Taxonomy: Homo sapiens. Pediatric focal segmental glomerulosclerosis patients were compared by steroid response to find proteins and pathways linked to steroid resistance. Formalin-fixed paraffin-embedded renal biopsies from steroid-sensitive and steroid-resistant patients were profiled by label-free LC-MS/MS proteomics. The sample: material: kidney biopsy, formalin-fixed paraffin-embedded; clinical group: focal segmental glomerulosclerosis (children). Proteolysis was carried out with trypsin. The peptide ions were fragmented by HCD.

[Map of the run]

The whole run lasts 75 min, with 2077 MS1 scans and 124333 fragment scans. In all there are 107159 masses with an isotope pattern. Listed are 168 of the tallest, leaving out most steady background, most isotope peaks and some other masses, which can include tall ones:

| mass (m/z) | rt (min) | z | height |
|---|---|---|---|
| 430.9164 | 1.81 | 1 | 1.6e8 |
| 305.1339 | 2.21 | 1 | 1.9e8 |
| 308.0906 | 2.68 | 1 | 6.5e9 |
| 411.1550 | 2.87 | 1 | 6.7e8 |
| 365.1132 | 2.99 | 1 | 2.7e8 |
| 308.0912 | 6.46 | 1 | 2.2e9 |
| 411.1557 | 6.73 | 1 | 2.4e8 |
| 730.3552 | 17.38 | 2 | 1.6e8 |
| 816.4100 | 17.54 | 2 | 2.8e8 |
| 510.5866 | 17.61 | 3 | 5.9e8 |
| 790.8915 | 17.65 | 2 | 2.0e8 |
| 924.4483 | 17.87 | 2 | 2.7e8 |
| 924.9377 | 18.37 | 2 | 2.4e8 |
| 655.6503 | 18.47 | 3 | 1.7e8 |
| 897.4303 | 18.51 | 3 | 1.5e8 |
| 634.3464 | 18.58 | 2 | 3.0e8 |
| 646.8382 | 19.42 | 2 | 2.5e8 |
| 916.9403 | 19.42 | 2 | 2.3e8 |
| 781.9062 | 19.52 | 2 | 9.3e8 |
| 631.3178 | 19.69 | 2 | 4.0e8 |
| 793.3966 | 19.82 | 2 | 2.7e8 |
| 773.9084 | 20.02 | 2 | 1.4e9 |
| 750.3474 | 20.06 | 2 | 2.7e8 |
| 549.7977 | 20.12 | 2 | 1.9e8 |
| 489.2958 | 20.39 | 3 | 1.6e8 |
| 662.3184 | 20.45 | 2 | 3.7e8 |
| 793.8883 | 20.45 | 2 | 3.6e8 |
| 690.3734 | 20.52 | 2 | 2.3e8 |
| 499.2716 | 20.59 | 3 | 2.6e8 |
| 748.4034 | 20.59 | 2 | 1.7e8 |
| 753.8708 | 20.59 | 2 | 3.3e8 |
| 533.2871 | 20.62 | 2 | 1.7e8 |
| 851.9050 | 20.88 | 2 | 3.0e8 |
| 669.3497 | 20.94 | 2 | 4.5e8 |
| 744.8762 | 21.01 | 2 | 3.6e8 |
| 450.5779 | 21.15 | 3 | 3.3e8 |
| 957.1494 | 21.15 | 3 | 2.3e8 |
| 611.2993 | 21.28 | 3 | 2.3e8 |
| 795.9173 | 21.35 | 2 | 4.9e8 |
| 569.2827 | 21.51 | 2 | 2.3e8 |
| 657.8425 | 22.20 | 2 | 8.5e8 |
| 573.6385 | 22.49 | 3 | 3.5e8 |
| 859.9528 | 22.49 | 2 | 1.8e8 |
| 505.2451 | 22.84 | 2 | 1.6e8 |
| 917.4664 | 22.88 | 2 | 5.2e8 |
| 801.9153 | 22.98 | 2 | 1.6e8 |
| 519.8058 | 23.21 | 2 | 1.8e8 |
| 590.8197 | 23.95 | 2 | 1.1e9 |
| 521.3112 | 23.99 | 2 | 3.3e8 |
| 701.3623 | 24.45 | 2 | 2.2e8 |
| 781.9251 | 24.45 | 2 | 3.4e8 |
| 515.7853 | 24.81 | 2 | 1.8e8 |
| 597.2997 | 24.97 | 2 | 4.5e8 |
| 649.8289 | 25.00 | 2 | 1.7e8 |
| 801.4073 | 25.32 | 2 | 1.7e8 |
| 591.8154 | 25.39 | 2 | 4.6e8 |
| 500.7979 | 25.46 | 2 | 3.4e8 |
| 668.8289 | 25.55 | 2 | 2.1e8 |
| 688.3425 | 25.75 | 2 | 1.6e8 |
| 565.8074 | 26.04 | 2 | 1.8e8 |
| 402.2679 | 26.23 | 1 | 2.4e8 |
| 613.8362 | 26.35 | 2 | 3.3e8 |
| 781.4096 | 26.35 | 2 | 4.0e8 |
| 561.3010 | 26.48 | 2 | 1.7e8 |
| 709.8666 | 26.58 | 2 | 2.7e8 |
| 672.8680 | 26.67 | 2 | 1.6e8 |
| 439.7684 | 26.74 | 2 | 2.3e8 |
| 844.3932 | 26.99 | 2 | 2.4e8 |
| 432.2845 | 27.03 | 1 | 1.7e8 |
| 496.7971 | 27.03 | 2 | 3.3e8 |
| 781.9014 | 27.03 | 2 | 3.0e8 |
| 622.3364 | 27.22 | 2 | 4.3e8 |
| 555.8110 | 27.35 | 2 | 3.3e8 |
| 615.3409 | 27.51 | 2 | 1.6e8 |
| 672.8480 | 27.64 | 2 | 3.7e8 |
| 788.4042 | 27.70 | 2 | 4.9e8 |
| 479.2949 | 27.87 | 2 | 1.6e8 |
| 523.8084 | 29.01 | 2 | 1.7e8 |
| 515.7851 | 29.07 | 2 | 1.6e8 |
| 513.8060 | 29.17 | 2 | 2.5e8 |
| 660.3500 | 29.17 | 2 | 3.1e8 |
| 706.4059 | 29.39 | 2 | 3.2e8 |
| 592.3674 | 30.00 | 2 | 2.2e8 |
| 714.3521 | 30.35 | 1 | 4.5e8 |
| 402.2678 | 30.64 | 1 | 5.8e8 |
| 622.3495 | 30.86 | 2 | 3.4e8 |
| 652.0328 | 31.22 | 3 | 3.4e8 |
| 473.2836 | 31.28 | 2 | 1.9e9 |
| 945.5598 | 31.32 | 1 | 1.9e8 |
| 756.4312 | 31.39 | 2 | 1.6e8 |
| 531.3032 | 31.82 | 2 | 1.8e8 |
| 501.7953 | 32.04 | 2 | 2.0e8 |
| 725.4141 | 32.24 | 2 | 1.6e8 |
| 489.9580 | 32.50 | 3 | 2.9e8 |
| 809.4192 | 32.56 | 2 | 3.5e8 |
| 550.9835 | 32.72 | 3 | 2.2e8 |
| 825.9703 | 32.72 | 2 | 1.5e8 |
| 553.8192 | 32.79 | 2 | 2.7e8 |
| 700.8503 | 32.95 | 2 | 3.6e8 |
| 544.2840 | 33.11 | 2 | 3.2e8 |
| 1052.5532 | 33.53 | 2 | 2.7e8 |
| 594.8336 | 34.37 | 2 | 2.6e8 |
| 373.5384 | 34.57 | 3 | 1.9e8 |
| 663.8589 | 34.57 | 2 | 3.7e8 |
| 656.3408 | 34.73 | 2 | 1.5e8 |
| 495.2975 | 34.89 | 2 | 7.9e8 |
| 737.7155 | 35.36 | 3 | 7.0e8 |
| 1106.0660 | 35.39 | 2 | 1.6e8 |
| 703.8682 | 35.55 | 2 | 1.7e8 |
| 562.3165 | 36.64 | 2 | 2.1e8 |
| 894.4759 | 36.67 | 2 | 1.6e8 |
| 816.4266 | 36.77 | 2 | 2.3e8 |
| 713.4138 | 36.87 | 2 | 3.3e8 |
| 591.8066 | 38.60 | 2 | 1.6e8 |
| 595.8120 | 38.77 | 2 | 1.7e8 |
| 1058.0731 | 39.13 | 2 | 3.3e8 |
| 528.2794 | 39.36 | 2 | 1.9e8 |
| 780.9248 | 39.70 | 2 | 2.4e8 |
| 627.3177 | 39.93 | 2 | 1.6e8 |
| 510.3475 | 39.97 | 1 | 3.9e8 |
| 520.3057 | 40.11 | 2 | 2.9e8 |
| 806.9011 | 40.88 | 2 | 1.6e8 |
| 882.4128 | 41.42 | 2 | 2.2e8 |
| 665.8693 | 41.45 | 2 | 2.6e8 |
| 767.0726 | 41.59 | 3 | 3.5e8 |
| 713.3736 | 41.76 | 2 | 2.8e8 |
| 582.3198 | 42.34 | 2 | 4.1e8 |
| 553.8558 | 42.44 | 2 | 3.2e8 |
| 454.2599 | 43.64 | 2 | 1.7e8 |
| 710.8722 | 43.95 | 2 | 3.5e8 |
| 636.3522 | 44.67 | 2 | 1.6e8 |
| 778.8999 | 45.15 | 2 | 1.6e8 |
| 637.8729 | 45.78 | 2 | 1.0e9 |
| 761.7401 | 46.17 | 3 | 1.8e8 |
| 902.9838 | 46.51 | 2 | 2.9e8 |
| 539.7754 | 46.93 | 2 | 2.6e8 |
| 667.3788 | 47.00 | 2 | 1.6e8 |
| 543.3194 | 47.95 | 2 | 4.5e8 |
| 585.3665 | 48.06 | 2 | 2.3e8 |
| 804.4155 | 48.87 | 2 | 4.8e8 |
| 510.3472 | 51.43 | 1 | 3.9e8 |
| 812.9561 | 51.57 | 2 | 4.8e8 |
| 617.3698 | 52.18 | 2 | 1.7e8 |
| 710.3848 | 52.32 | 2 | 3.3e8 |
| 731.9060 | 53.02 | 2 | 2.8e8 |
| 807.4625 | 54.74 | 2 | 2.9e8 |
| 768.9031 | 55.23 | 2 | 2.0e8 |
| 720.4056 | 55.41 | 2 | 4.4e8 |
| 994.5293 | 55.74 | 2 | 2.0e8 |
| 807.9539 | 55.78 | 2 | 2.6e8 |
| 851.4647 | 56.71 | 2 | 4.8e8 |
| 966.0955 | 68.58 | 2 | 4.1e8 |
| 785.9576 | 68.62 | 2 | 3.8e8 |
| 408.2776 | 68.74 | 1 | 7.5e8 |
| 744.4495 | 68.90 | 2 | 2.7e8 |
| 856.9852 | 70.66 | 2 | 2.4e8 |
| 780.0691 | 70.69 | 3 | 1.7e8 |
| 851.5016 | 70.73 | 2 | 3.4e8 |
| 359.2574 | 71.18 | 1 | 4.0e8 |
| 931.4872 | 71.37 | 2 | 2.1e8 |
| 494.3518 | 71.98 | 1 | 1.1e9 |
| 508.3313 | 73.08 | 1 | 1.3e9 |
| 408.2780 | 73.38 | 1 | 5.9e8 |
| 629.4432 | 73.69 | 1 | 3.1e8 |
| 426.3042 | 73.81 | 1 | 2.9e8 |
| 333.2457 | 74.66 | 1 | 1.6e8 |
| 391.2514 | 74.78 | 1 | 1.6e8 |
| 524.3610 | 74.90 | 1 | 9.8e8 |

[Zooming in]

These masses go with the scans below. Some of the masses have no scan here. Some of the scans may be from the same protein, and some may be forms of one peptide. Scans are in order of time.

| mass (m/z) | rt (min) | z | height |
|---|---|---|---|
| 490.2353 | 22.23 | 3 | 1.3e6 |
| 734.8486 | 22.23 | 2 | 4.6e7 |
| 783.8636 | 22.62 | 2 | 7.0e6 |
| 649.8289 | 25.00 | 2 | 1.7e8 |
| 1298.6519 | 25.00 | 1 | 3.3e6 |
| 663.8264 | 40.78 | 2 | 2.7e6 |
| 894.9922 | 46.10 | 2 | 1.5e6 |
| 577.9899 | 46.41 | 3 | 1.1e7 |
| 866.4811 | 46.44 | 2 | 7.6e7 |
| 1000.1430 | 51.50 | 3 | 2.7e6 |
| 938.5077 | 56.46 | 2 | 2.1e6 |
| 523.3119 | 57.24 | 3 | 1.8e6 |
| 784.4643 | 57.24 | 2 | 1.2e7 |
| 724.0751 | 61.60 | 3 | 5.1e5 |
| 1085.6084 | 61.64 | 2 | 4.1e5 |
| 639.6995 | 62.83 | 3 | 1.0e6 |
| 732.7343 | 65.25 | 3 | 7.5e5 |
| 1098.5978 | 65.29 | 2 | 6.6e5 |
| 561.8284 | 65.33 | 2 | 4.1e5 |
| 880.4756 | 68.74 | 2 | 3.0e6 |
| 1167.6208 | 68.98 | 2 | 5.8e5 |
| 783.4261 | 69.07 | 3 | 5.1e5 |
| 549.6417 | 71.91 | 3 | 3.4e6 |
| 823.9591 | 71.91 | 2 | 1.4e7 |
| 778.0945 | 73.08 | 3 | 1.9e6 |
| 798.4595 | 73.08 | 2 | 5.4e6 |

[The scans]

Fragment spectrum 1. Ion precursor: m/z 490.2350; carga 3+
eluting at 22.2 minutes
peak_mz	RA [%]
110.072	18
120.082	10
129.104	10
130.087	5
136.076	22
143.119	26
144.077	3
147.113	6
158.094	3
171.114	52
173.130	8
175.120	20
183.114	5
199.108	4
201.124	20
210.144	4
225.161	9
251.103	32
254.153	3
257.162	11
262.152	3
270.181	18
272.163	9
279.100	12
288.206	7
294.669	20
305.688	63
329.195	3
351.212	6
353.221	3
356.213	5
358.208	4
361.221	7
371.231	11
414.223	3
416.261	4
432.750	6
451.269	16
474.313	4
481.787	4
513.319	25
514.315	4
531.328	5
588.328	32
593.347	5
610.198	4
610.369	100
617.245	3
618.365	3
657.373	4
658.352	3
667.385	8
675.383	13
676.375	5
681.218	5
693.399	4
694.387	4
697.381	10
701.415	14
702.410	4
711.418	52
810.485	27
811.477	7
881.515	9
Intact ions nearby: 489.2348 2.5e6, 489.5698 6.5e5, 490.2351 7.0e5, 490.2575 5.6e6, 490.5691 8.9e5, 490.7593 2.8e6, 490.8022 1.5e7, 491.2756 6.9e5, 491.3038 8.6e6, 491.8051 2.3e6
Match: M(ox)M(ox)ADEALGSGLVSR (prob. 90%)
From: Delta(3,5)-Delta(2,4)-dienoyl-CoA isomerase, mitochondrial (ECH1, Q13011)
Explained peaks:
ion	m/z
y1 +R	175.12
y2 +S	262.15
y3 +V	361.22
y4 +L	474.31
y5 +G	531.33
y6 +S	618.37
y7 +G	675.38
b6	681.22
y1-NH3	158.09
y5-H2O	513.32
y5-H2O++	257.16
y7-H2O	657.37
y7-NH3	658.35

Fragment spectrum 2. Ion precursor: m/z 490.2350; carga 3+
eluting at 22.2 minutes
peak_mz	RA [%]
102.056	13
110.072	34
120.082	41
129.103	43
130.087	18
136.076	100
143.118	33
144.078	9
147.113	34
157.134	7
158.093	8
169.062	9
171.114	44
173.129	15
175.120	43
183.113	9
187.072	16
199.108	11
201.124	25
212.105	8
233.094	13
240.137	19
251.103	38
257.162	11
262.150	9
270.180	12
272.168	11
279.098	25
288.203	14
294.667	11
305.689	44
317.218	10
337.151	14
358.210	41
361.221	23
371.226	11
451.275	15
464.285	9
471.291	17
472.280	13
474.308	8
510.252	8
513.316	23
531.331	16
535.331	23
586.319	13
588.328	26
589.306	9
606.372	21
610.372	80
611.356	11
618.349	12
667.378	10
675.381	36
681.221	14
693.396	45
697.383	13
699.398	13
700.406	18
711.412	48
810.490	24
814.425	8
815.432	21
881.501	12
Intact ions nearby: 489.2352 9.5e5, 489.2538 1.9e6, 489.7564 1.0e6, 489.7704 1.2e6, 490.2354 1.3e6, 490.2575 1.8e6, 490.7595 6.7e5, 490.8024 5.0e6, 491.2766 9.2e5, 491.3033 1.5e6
Same precursor as scan 1 and at about the same time. Recurring here: scan 1's b6, y1, y2, y3, y4, y5 and y7.
Match: M(ox)M(ox)ADEALGSGLVSR (prob. 90%)
From: Delta(3,5)-Delta(2,4)-dienoyl-CoA isomerase, mitochondrial (ECH1, Q13011)
Explained peaks:
ion	m/z
y1 +R	175.12
y2 +S	262.15
y3 +V	361.22
y4 +L	474.31
y5 +G	531.33
y6 +S	618.35
y7 +G	675.38
b6	681.22
y1-NH3	158.09
y5-H2O	513.32
y5-H2O++	257.16
immonium E	102.06

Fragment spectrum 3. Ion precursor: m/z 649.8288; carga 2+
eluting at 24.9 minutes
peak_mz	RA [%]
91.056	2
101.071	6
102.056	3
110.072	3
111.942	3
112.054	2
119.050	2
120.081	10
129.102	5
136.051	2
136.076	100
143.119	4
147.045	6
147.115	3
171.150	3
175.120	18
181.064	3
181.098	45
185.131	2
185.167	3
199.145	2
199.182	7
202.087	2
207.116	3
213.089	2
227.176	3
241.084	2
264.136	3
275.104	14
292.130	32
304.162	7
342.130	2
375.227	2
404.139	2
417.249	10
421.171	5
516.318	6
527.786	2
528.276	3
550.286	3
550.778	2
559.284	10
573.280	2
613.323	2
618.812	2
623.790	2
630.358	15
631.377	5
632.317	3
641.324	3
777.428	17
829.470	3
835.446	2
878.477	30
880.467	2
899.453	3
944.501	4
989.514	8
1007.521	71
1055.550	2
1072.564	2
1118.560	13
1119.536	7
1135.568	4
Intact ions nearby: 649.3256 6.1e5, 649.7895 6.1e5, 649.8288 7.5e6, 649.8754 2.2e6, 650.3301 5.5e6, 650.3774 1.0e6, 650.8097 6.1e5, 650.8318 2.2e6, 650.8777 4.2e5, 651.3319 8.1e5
Match: YQETFNVIER (prob. 99%)
From: Delta(3,5)-Delta(2,4)-dienoyl-CoA isomerase, mitochondrial (ECH1, Q13011)
Explained peaks:
ion	m/z
y1 +R	175.12
y2 +E	304.16
y3 +I	417.25
y4 +V	516.32
y5 +N	630.36
y6 +F	777.43
y7 +T	878.48
y8 +E	1007.52
y9 +Q	1135.57
b2 +YQ	292.13
b3 +E	421.17
y8-H2O	989.51
y9-NH3	1118.56
y9-H2O++	559.28
b2-NH3	275.10
a2	264.14
immonium Q	101.07
immonium E	102.06
immonium F	120.08
immonium Y	136.08

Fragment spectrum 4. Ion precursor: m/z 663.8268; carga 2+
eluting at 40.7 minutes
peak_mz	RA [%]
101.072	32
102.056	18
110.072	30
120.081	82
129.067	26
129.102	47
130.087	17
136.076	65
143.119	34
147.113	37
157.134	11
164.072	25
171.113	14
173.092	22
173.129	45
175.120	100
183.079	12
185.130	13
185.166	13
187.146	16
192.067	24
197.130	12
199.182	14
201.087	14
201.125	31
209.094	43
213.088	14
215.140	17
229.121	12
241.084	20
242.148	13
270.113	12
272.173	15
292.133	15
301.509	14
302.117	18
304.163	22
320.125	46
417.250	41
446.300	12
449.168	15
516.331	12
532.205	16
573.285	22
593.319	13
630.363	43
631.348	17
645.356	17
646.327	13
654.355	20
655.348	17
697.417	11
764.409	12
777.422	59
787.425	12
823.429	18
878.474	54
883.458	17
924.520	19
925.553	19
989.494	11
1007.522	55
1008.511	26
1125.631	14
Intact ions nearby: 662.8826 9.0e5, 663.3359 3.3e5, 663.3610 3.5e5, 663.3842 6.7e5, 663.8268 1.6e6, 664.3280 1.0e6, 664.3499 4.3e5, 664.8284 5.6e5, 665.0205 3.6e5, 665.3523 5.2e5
Against scan 3, this peptide measures about 28.00 Da heavier. The peaks in common include scan 3's y1, y2, y3, y5, y6, y7 and y8. Moved by the same mass: scan 3's b2 to 320.13, b3 to 449.17.
Match: (fo)-YQETFNVIER (prob. 85%)
From: Delta(3,5)-Delta(2,4)-dienoyl-CoA isomerase, mitochondrial (ECH1, Q13011)
Explained peaks:
ion	m/z
y1 +R	175.12
y2 +E	304.16
y3 +I	417.25
y5 +NV	630.36
y6 +F	777.42
y7 +T	878.47
y8 +E	1007.52
b1 +(fo)-Y	192.07
b2 +Q	320.13
b3 +E	449.17
y8-H2O	989.49
b2-H2O	302.12
b4-H2O	532.21
a1	164.07
a2	292.13
immonium Q	101.07
immonium E	102.06
immonium F	120.08
immonium Y	136.08

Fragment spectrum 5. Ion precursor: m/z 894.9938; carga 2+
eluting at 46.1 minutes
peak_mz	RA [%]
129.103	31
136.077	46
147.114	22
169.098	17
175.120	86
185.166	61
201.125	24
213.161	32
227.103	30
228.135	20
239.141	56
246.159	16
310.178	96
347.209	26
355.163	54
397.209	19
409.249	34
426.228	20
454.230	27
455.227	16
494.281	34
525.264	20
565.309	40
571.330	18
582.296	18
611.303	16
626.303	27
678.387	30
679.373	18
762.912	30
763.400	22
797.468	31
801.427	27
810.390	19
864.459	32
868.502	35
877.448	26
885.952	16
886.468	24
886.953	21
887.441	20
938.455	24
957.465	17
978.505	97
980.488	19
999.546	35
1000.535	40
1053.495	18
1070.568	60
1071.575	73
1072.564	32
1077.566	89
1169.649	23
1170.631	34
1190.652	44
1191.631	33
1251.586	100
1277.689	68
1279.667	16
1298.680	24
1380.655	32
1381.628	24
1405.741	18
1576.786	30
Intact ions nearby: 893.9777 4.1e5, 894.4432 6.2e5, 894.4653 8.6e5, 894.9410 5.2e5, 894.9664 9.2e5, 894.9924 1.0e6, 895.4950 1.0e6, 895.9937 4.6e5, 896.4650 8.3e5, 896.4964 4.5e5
Match: VIGNQSLVNE(cam)LAFTAR (prob. 90%)
From: Delta(3,5)-Delta(2,4)-dienoyl-CoA isomerase, mitochondrial (ECH1, Q13011)
Explained peaks:
ion	m/z
y1 +R	175.12
y2 +A	246.16
y3 +T	347.21
y4 +F	494.28
y5 +A	565.31
y6 +L	678.39
y7 +E(cam)	864.46
y8 +N	978.51
y9 +V	1077.57
y10 +L	1190.65
y11 +S	1277.69
y12 +Q	1405.74
y14 +GN	1576.79
b2 +VI	213.16
b6-NH3	582.30
a2	185.17
prec-NH3++	886.47

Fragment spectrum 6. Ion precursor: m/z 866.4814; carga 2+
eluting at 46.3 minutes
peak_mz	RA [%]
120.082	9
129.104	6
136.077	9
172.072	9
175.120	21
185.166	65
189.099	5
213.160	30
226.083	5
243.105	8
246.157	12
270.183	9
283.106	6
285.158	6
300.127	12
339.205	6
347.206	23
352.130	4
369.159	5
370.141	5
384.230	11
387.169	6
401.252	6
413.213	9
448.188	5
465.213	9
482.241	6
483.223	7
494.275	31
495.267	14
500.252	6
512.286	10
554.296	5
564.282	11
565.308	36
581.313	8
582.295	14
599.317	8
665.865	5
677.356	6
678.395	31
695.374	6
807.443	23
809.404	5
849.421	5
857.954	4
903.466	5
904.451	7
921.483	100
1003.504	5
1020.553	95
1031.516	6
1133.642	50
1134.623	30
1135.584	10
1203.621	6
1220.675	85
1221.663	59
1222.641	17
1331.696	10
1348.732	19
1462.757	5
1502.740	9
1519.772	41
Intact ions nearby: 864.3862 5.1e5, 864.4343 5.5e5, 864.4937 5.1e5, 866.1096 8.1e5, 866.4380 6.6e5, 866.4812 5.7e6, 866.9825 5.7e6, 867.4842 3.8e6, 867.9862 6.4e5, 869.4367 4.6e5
Against scan 5, the neutral mass is about 57.02 Da lighter. The peaks in common include scan 5's b2, y1, y2, y3, y4, y5 and y6. Moved by the same mass: scan 5's y7 to 807.44, y8 to 921.48, y9 to 1020.55, y10 to 1133.64, y11 to 1220.68.
Match: VIGNQSLVNELAFTAR (prob. 99%)
From: Delta(3,5)-Delta(2,4)-dienoyl-CoA isomerase, mitochondrial (ECH1, Q13011)
Explained peaks:
ion	m/z
y1 +R	175.12
y2 +A	246.16
y3 +T	347.21
y4 +F	494.28
y5 +A	565.31
y6 +L	678.40
y7 +E	807.44
y8 +N	921.48
y9 +V	1020.55
y10 +L	1133.64
y11 +S	1220.68
y12 +Q	1348.73
y13 +N	1462.76
y14 +G	1519.77
b2 +VI	213.16
b3 +G	270.18
b4 +N	384.23
b5 +Q	512.29
b6 +S	599.32
y8-H2O	903.47
y8-NH3	904.45
y12-NH3	1331.70
y12-H2O++	665.87
b5-NH3	495.27
b6-H2O	581.31
b6-NH3	582.30
b7-NH3	695.37
b12-NH3	1221.66
a2	185.17
prec-NH3++	857.95
int(GN)	172.07
int(IGN)	285.16
int(IGNQ)	413.21
immonium F	120.08

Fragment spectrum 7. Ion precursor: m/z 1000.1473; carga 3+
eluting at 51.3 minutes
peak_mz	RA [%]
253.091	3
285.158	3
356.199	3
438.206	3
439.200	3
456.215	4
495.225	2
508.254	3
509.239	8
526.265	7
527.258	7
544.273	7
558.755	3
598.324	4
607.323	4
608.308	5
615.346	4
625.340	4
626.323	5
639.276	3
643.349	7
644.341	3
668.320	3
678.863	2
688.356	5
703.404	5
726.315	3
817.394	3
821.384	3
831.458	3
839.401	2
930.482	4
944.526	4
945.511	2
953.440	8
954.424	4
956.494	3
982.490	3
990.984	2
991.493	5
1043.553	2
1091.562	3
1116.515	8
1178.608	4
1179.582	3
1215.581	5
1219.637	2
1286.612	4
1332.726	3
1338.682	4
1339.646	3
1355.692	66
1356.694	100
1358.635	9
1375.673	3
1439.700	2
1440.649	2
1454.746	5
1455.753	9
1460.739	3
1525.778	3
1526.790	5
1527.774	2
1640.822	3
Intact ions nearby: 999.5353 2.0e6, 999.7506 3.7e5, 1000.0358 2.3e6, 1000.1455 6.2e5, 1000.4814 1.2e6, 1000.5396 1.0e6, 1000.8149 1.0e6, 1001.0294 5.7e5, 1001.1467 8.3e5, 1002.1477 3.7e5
Match: DHSVAESLNYVASWNM(ox)SM(ox)LQTQDLVK (prob. 99%)
From: Delta(3,5)-Delta(2,4)-dienoyl-CoA isomerase, mitochondrial (ECH1, Q13011)
Explained peaks:
ion	m/z
y6	703.40
y7 +Q	831.46
y8 +L	944.53
y9 +M(ox)	1091.56
y10 +S	1178.61
y12 +NM(ox)	1439.70
b2 +DH	253.09
b4 +SV	439.20
b6 +AE	639.28
b7 +S	726.32
b8 +L	839.40
b9 +N	953.44
b10 +Y	1116.52
b10++	558.76
b11 +V	1215.58
b12 +A	1286.61
b17++	954.42
b8-H2O	821.38
Probable co-eluting peptide: STGLNAVPSQILEGQWAAR/2 at m/z 999.53, with b6 544.27, b7 643.35, y6 688.36, y8 930.48

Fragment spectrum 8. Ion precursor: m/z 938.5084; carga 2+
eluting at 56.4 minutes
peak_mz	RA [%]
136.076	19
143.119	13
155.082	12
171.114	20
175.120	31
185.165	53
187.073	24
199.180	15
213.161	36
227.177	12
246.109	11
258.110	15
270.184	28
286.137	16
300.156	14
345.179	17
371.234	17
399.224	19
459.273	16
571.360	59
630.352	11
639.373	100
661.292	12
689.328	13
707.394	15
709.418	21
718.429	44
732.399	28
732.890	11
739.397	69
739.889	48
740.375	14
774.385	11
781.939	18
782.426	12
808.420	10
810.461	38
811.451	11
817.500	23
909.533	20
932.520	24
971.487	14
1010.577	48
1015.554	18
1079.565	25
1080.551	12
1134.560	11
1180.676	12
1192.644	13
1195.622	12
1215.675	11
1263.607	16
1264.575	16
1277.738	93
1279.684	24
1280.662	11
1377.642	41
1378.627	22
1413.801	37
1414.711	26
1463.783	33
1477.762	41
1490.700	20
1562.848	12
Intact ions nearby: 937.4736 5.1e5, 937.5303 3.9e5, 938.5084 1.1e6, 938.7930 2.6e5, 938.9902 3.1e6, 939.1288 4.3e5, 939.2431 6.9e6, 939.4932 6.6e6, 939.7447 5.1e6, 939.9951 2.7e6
Match: VIGEPTSLM(ox)DVFPTVVR (prob. 99%)
From: Arylsulfatase L (ARSL, P51690)
Explained peaks:
ion	m/z
y1 +R	175.12
y5	571.36
y6 +F	718.43
y7 +V	817.50
y8 +D	932.52
y9 +M(ox)	1079.57
y10 +L	1192.64
y11 +S	1279.68
y13 +PT	1477.76
y13++	739.40
b2 +VI	213.16
b3 +G	270.18
b4 +E	399.22
y11-CH4SO	1215.68
y13-CH4SO++	707.39
a2	185.17
a4	371.23
int(IGE)	300.16
int(PTSLM(ox)D)	661.29
Probable co-eluting peptide: ILTVEDHYYEGGIGEAVSSAVVGEPGITVTHLAVNR/4 at m/z 938.99, with b2 227.18, y4 459.27, y6 709.42, b7 808.42, y7 810.46, y8 909.53, b8 971.49, y9 1010.58, b9 1134.56, y12 1277.74, b12 1377.64

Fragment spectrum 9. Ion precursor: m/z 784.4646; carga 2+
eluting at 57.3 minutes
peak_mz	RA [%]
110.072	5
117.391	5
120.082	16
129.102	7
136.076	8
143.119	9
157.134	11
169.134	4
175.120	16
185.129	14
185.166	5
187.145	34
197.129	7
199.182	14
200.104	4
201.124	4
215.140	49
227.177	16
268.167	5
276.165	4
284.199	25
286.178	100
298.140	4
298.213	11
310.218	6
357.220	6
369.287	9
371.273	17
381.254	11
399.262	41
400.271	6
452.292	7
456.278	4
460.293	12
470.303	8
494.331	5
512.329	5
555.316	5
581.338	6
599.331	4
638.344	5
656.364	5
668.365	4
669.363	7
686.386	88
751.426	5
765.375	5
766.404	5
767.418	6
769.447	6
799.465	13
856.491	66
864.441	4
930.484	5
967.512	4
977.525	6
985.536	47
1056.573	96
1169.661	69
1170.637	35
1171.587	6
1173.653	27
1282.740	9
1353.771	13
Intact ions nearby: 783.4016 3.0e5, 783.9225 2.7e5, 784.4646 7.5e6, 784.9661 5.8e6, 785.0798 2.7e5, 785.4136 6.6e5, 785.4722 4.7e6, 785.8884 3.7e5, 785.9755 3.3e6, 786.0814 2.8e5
Match: TIAIIAEGIPEALTR (prob. 99%)
From: ATP-citrate synthase (ACLY, P53396)
Explained peaks:
ion	m/z
y1 +R	175.12
y2 +T	276.17
y4 +AL	460.29
y6 +PE	686.39
y7 +I	799.47
y8 +G	856.49
y9 +E	985.54
y10 +A	1056.57
y11 +I	1169.66
y12 +I	1282.74
y13 +A	1353.77
b2 +TI	215.14
b3 +A	286.18
b4 +I	399.26
b8	769.45
y6-NH3	669.36
b2-H2O	197.13
b3-H2O	268.17
b4-H2O	381.25
b5-H2O	494.33
a2	187.15
int(IA-CO)	157.13
int(IA)	185.13
int(II-CO)	199.18
int(II)	227.18
int(PEA)	298.14
int(IAI)	298.21

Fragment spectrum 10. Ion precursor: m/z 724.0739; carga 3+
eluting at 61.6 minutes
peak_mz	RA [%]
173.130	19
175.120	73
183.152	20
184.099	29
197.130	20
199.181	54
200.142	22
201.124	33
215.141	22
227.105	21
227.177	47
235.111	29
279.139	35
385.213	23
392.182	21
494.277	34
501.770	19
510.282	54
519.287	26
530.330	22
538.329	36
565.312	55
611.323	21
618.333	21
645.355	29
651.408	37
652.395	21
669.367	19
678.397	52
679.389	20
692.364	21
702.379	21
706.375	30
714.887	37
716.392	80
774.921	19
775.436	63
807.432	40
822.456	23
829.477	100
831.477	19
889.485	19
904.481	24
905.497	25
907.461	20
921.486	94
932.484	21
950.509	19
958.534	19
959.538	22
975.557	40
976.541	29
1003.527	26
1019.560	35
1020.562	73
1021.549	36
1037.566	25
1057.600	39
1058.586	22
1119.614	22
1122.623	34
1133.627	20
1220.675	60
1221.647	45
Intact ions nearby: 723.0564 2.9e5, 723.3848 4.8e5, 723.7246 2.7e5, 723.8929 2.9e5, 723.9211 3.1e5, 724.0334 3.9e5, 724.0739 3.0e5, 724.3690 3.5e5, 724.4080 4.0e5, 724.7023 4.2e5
Compared with scan 5, the neutral mass is about 381.23 Da heavier. The peaks in common include that scan's y1, y4, y5 and y6.
Match: LPK(succ)VIGNQSLVNELAFTAR (prob. 85%)
From: Delta(3,5)-Delta(2,4)-dienoyl-CoA isomerase, mitochondrial (ECH1, Q13011)
Explained peaks:
ion	m/z
y1 +R	175.12
y4 +FTA	494.28
y5 +A	565.31
y6 +L	678.40
y7 +E	807.43
y8 +N	921.49
y9 +V	1020.56
y10 +L	1133.63
y11 +S	1220.68
b4	538.33
b5 +I	651.41
b7 +GN	822.46
b9 +QS	1037.57
b9++	519.29
y9-NH3	1003.53
y9-H2O++	501.77
b9-H2O	1019.56
b9-H2O++	510.28
a2	183.15

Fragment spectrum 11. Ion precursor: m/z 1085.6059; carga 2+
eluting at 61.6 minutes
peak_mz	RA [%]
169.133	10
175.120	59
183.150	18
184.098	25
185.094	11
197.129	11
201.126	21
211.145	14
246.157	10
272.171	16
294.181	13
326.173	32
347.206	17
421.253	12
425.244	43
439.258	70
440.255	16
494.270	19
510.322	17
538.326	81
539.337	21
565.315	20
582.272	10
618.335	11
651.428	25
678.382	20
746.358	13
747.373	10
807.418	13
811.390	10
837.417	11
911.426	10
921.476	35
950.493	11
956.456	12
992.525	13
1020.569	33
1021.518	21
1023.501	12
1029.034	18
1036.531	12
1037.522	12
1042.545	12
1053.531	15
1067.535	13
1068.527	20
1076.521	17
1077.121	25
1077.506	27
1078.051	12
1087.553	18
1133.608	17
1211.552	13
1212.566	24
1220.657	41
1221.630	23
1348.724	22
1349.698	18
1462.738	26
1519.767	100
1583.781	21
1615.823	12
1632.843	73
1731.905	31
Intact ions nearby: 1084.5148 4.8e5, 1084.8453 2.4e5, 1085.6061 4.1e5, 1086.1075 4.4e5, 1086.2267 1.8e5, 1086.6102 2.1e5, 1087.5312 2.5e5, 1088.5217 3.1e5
Same neutral mass as scan 10, in a different charge state and at about the same time. Recurring here: that scan's b4, y1, y4, y5, y6, y8 and y11.
Match: LPK(succ)VIGNQSLVNELAFTAR (prob. 90%)
From: Delta(3,5)-Delta(2,4)-dienoyl-CoA isomerase, mitochondrial (ECH1, Q13011)
Explained peaks:
ion	m/z
y1 +R	175.12
y2 +A	246.16
y3 +T	347.21
y4 +F	494.27
y5 +A	565.32
y6 +L	678.38
y8 +NE	921.48
y11 +SLV	1220.66
y12 +Q	1348.72
y13 +N	1462.74
y14 +G	1519.77
y15 +I	1632.84
y16 +V	1731.91
b2 +LP	211.15
b3 +K(succ)	439.26
b4 +V	538.33
y15-NH3	1615.82
b10-NH3	1133.61
a2	183.15
int(PK(succ))	326.17

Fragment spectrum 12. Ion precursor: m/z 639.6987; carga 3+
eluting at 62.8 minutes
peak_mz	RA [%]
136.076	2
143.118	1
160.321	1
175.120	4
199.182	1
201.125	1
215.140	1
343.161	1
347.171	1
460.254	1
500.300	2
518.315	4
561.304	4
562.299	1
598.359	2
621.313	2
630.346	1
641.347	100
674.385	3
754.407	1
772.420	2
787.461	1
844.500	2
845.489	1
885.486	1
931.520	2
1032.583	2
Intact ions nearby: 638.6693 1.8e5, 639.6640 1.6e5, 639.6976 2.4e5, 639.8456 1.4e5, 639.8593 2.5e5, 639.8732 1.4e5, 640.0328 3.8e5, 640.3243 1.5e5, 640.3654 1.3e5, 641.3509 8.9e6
Match: AGK(me)DLVSSLTSGLLTIGDR (prob. 70%); or AGKD(me)LVSSLTSGLLTIGDR (prob. 15%)
The fragments leave the site open.
From: ATP-citrate synthase (ACLY, P53396)
Explained peaks, taking the likeliest candidate:
ion	m/z
y1 +R	175.12
y3 +GD	347.17
y4 +I	460.25
y5 +T	561.30
y6 +L	674.39
y7 +L	787.46
y8 +G	844.50
y9 +S	931.52
y10 +T	1032.58
b6	598.36
b8 +SS	772.42
b8-H2O	754.41

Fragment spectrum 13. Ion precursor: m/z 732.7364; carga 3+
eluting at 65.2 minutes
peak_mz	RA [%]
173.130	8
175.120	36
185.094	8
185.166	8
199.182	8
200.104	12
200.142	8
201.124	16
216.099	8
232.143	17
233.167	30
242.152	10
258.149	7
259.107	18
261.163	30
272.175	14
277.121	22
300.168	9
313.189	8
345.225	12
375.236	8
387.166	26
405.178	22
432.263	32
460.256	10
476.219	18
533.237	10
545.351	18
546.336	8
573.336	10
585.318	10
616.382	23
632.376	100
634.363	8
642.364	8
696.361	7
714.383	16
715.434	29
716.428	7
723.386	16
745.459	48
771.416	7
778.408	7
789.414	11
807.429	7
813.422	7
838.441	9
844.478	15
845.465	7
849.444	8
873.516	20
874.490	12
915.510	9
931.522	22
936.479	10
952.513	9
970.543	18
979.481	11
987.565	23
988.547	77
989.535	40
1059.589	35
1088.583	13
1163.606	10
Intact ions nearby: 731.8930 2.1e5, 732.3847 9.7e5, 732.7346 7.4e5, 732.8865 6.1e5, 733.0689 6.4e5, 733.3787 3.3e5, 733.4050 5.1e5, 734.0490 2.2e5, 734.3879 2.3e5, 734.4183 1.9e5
Match: FLAQLSEFATTNQISLGSLR (prob. 99%)
From: COMM domain-containing protein 7 (COMMD7, Q86VX2)
Explained peaks:
ion	m/z
y1 +R	175.12
y3 +SL	375.24
y4 +G	432.26
y5 +L	545.35
y6 +S	632.38
y7 +I	745.46
y8 +Q	873.52
y9 +N	987.57
b2 +FL	261.16
b4 +AQ	460.26
b5 +L	573.34
b7 +SE	789.41
b8 +F	936.48
y9-NH3	970.54
b6-H2O	642.36
b7-H2O	771.42
a2	233.17
int(LAQ)	313.19

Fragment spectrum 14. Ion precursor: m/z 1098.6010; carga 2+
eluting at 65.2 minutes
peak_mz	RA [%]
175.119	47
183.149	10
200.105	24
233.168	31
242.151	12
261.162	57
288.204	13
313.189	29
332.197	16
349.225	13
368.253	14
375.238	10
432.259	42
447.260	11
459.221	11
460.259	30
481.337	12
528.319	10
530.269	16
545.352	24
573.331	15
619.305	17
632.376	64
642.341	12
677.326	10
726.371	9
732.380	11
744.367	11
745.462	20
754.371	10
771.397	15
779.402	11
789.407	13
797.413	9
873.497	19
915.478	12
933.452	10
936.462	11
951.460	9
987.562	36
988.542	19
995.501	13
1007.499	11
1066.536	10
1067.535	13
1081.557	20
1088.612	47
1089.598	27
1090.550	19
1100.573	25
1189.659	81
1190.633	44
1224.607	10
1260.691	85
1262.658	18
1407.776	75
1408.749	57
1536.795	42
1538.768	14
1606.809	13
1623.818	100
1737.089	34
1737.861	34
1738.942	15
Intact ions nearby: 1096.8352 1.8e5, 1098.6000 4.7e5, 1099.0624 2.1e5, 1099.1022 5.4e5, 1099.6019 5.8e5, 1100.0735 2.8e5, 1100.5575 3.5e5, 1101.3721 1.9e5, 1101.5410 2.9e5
The same neutral mass as scan 13, at another charge and at about the same time. The peaks in common include that scan's b5, b7, y1, y3, y4, y6, y7 and y9.
Match: FLAQLSEFATTNQISLGSLR (prob. 99%)
From: COMM domain-containing protein 7 (COMMD7, Q86VX2)
Explained peaks:
ion	m/z
y1 +R	175.12
y2 +L	288.20
y3 +S	375.24
y4 +G	432.26
y6 +SL	632.38
y7 +I	745.46
y9 +NQ	987.56
y10 +T	1088.61
y11 +T	1189.66
y12 +A	1260.69
y13 +F	1407.78
y14 +E	1536.80
y15 +S	1623.82
b2 +FL	261.16
b3 +A	332.20
b4 +Q	460.26
b5 +L	573.33
b7 +SE	789.41
y5-NH3	528.32
y15-NH3	1606.81
b7-H2O	771.40
b10-H2O	1090.55
a2	233.17
prec-H2O++	1089.60
int(AQ)	200.11
int(QL)	242.15
int(LAQ)	313.19

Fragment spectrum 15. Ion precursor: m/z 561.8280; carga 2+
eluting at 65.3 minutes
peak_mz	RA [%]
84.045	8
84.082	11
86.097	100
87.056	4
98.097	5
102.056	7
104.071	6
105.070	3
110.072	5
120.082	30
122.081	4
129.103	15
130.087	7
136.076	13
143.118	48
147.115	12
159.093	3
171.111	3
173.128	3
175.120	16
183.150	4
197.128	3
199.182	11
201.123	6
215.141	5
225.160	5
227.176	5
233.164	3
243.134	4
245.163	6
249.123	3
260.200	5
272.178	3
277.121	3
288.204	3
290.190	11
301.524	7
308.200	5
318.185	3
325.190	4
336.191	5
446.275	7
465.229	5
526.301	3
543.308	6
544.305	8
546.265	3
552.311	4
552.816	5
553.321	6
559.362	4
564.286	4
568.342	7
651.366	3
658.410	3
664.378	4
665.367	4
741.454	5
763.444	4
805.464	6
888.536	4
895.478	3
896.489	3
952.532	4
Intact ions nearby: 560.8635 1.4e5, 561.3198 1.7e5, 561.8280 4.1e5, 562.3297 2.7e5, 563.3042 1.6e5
Match: (cam)-LFM(ox)VLWLK (prob. 75%)
From: Chloride intracellular channel protein 1 (CLIC1, O00299), if the peptide is right
Explained peaks:
ion	m/z
y1 +K	147.12
y2 +L	260.20
y3 +W	446.28
y4 +L	559.36
y6 +M(ox)V	805.46
y7 +F	952.53
b1 +(cam)-L	171.11
b2 +F	318.19
b4 +M(ox)V	564.29
y1-H2O	129.10
y1-NH3	130.09
y7-CH4SO	888.54
b4-H2O	546.27
a1	143.12
a2	290.19
prec-H2O++	552.82
immonium K-NH3	84.08
immonium L/I	86.10
immonium F	120.08
immonium W	159.09
prec-H2O++ isotope	553.32

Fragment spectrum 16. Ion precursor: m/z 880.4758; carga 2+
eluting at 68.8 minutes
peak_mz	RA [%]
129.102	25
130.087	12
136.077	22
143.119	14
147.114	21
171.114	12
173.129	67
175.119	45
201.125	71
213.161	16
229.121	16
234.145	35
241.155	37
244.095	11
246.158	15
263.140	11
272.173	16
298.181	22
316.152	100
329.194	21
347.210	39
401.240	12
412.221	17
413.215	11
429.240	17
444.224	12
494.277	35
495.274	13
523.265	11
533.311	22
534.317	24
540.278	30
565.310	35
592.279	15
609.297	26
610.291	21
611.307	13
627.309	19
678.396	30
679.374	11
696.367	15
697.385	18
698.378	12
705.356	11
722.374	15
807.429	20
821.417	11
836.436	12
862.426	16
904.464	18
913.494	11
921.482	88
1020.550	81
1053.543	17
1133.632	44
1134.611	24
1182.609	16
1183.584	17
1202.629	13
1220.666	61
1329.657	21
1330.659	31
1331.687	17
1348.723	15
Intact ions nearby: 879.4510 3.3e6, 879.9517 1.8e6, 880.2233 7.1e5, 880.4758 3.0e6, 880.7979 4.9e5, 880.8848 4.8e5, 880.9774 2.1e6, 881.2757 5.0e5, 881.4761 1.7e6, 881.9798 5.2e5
Against scan 6, the neutral mass is about 27.99 Da heavier. Shared peaks include scan 6's y5, y6, y7, y8, y9, y10, y11 and y12. Moved by the same mass: that scan's b2 to 241.16, b4 to 412.22, b5 to 540.28, b6 to 627.31.
Match: (fo)-VIGNQSLVNELAFTAR (prob. 80%)
From: Delta(3,5)-Delta(2,4)-dienoyl-CoA isomerase, mitochondrial (ECH1, Q13011), if the peptide is right
Explained peaks:
ion	m/z
y1 +R	175.12
y2 +A	246.16
y3 +T	347.21
y4 +F	494.28
y5 +A	565.31
y6 +L	678.40
y7 +E	807.43
y8 +N	921.48
y9 +V	1020.55
y10 +L	1133.63
y11 +S	1220.67
y12 +Q	1348.72
b2 +(fo)-VI	241.16
b3 +G	298.18
b4 +N	412.22
b5 +Q	540.28
b6 +S	627.31
y3-H2O	329.19
y8-NH3	904.46
y12-NH3	1331.69
b6-H2O	609.30
b6-NH3	610.29
a2	213.16
int(IG-CO)	143.12
int(IG)	171.11
int(SL-CO)	173.13
int(SL)	201.13
int(NE)	244.10
int(IGNQ)	413.22

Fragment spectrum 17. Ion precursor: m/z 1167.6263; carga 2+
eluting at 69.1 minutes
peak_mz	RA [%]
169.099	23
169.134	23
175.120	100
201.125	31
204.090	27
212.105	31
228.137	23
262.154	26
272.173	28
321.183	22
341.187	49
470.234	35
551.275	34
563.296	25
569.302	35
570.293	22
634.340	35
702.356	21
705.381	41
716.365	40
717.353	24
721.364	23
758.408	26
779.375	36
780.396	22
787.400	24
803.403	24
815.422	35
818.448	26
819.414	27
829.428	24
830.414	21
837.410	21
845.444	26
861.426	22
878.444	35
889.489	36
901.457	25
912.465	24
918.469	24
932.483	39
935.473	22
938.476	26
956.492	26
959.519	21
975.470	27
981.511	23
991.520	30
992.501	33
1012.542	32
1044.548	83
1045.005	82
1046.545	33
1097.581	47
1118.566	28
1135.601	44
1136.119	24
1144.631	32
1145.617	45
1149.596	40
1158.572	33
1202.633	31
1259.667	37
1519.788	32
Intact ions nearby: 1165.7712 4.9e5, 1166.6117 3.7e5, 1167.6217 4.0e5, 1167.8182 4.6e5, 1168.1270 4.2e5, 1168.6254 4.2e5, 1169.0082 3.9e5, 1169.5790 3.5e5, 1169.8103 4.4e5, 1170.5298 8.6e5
Match: VFPDKEVM(ox)LDAALALAAEISSK (prob. 90%)
From: Delta(3,5)-Delta(2,4)-dienoyl-CoA isomerase, mitochondrial (ECH1, Q13011)
Explained peaks:
ion	m/z
y3 +SSK	321.18
y5 +EI	563.30
y6 +A	634.34
y7 +A	705.38
y8 +L	818.45
y9 +A	889.49
y12 +AAL	1144.63
y13 +D	1259.67
y15 +M(ox)L	1519.79
y20++	1044.55
b6	716.37
b7 +V	815.42
y20-CH4SO++	1012.54
b5-H2O	569.30
b5-NH3	570.29
prec-CH4SO++	1135.60

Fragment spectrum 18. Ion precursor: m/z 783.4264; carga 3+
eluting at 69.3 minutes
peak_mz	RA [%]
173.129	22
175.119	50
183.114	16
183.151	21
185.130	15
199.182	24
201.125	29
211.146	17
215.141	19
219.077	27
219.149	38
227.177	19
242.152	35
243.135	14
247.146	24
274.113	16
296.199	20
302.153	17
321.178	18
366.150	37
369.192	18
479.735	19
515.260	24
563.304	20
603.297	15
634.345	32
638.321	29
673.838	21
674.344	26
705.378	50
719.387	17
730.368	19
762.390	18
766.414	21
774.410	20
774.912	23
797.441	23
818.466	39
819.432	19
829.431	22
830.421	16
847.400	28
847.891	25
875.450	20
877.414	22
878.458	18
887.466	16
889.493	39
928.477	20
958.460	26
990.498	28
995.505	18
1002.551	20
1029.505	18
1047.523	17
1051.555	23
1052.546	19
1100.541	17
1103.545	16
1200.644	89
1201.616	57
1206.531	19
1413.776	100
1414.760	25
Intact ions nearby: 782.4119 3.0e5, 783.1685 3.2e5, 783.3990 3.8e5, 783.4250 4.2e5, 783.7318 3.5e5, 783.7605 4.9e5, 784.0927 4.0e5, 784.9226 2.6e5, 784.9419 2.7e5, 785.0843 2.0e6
Compared with scan 17, this peptide measures about 14.02 Da heavier. Recurring here: scan 17's y3, y5, y6, y7, y8 and y9. Moved by the same mass, divided by the ion's charge: that scan's b6 to 730.37, b7 to 829.43, y20++ to 1051.56.
Match: VFPDK(me)EVM(ox)LDAALALAAEISSK (prob. 55%); or VFPDKE(me)VM(ox)LDAALALAAEISSK (prob. 15%); or VFPD(me)KEVM(ox)LDAALALAAEISSK (prob. 10%)
The fragments leave the site open.
From: Delta(3,5)-Delta(2,4)-dienoyl-CoA isomerase, mitochondrial (ECH1, Q13011)
Explained peaks, taking the likeliest candidate:
ion	m/z
y3 +SSK	321.18
y5 +EI	563.30
y6 +A	634.35
y7 +A	705.38
y8 +L	818.47
y9 +A	889.49
y20++	1051.56
b2 +VF	247.15
b6	730.37
b7 +V	829.43
b11++	638.32
b12++ +A	673.84
b8-H2O	958.46
b8-H2O++	479.74
a2	219.15
b12++ isotope	674.34

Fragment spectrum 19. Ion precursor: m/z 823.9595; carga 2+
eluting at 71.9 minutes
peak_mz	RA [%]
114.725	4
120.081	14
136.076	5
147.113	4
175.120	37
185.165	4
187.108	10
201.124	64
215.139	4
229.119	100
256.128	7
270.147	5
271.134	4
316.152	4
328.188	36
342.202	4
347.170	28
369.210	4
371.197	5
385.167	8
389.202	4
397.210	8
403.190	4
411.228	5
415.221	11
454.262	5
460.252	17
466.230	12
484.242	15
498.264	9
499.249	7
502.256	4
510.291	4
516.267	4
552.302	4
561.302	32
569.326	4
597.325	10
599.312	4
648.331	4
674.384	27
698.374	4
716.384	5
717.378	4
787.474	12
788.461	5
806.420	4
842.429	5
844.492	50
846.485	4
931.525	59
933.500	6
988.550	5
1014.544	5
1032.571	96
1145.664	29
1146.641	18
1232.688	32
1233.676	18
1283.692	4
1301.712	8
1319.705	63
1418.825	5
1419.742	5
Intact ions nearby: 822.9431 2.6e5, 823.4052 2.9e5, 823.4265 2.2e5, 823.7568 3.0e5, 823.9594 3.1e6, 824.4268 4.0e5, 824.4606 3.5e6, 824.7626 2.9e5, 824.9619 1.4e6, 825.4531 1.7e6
Match: DLVSSLTSGLLTIGDR (prob. 99%)
From: ATP-citrate synthase (ACLY, P53396)
Explained peaks:
ion	m/z
y1 +R	175.12
y3 +GD	347.17
y4 +I	460.25
y5 +T	561.30
y6 +L	674.38
y7 +L	787.47
y8 +G	844.49
y9 +S	931.53
y10 +T	1032.57
y11 +L	1145.66
y12 +S	1232.69
y13 +S	1319.71
b2 +DL	229.12
b3 +V	328.19
b4 +S	415.22
b5 +S	502.26
b7 +LT	716.38
y13-H2O	1301.71
b4-H2O	397.21
b5-H2O	484.24
b6-H2O	597.33
b7-H2O	698.37
b9-H2O	842.43
a2	201.12
int(VS)	187.11
int(LT)	215.14
int(SSLT)	389.20

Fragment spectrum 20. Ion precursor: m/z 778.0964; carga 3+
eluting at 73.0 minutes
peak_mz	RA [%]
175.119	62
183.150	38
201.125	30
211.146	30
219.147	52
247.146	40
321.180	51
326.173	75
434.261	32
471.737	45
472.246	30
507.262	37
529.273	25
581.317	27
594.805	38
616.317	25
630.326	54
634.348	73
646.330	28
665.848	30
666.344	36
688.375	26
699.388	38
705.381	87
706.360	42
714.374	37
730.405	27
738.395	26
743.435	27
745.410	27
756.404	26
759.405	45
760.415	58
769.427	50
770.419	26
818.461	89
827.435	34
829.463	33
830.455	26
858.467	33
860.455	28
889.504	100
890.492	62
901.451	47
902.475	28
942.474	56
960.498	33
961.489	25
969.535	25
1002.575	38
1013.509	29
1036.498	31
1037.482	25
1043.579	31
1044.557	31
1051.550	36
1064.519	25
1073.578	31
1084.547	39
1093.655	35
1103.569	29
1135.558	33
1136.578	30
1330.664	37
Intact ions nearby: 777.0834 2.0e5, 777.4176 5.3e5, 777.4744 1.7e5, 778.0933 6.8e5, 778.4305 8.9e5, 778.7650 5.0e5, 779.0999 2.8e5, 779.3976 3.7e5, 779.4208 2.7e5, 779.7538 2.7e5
Match: not identified

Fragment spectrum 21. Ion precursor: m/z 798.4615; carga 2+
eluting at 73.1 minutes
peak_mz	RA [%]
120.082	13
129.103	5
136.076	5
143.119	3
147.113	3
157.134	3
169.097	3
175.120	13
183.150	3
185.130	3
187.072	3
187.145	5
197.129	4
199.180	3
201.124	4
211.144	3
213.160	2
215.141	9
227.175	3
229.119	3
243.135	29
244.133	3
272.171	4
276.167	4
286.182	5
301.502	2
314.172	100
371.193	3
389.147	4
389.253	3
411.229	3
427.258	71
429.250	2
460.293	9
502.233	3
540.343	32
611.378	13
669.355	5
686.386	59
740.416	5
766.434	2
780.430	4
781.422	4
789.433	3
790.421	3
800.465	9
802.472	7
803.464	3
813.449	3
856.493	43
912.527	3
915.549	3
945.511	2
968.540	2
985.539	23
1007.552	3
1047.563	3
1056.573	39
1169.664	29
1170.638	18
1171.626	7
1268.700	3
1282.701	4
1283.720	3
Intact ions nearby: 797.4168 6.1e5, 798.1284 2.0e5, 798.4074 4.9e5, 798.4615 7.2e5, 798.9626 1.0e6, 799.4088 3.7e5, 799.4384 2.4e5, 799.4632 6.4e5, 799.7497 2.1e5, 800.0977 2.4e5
Relative to scan 9, the neutral mass is about 27.99 Da heavier. Recurring here: that scan's y1, y2, y4, y6, y8, y9, y10 and y11. Moved by the same mass: that scan's b2 to 243.14, b3 to 314.17, b4 to 427.26.
Match: (fo)-TIAIIAEGIPEALTR (prob. 90%)
From: ATP-citrate synthase (ACLY, P53396)
Explained peaks:
ion	m/z
y1 +R	175.12
y2 +T	276.17
y3 +L	389.25
y4 +A	460.29
y6 +PE	686.39
y8 +GI	856.49
y9 +E	985.54
y10 +A	1056.57
y11 +I	1169.66
b2 +(fo)-TI	243.14
b3 +A	314.17
b4 +I	427.26
b5 +I	540.34
b6 +A	611.38
b7 +E	740.42
y6-NH3	669.36
a2	215.14
int(IA-CO)	157.13
int(IP-CO)	183.15
int(IA)	185.13
int(EG)	187.07
int(II-CO)	199.18
int(IP)	211.14
int(II)	227.18
int(IAEG)	371.19

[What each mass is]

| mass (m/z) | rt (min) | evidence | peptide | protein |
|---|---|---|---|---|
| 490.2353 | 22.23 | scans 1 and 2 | M(ox)M(ox)ADEALGSGLVSR | ECH1 |
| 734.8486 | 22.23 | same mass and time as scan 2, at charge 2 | M(ox)M(ox)ADEALGSGLVSR | ECH1 |
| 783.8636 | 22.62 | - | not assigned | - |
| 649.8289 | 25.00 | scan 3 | YQETFNVIER | ECH1 |
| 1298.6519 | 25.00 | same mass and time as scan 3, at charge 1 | YQETFNVIER | ECH1 |
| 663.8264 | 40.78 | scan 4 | (fo)-YQETFNVIER | ECH1 |
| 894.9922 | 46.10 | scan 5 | VIGNQSLVNE(cam)LAFTAR | ECH1 |
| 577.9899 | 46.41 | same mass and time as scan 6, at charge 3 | VIGNQSLVNELAFTAR | ECH1 |
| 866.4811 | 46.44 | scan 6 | VIGNQSLVNELAFTAR | ECH1 |
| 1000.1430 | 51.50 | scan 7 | DHSVAESLNYVASWNM(ox)SM(ox)LQTQDLVK | ECH1 |
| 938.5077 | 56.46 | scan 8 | VIGEPTSLM(ox)DVFPTVVR | ARSL |
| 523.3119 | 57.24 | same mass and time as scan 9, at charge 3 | TIAIIAEGIPEALTR | ACLY |
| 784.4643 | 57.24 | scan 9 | TIAIIAEGIPEALTR | ACLY |
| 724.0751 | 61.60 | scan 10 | LPK(succ)VIGNQSLVNELAFTAR | ECH1 |
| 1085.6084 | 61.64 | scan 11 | LPK(succ)VIGNQSLVNELAFTAR | ECH1 |
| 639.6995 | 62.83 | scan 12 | AGK(me)DLVSSLTSGLLTIGDR (site uncertain) | ACLY |
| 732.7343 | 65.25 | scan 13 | FLAQLSEFATTNQISLGSLR | COMMD7 |
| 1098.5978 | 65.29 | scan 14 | FLAQLSEFATTNQISLGSLR | COMMD7 |
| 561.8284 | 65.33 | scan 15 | (cam)-LFM(ox)VLWLK (uncertain) | CLIC1, if the peptide is right |
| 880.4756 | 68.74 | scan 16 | (fo)-VIGNQSLVNELAFTAR (uncertain) | ECH1, if the peptide is right |
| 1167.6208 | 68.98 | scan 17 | VFPDKEVM(ox)LDAALALAAEISSK | ECH1 |
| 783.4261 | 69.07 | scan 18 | VFPDK(me)EVM(ox)LDAALALAAEISSK (site uncertain) | ECH1 |
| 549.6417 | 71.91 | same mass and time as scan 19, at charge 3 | DLVSSLTSGLLTIGDR | ACLY |
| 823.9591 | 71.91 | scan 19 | DLVSSLTSGLLTIGDR | ACLY |
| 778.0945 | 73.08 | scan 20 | not assigned | - |
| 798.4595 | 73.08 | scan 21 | (fo)-TIAIIAEGIPEALTR | ACLY |

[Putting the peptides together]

- Scans 1, 2, 3, 4, 5, 6, 7, 10, 11, 17 and 18: 6 peptides of Delta(3,5)-Delta(2,4)-dienoyl-CoA isomerase, mitochondrial (ECH1, Q13011). These scans cover residues 149-158, 212-230, 232-267 and 284-309 of its 328 residues. Scan 16 may belong here too.
- Scans 9, 12, 19 and 21: 3 peptides of ATP-citrate synthase (ACLY, P53396). These scans cover residues 593-607 and 916-934 of its 1101 residues.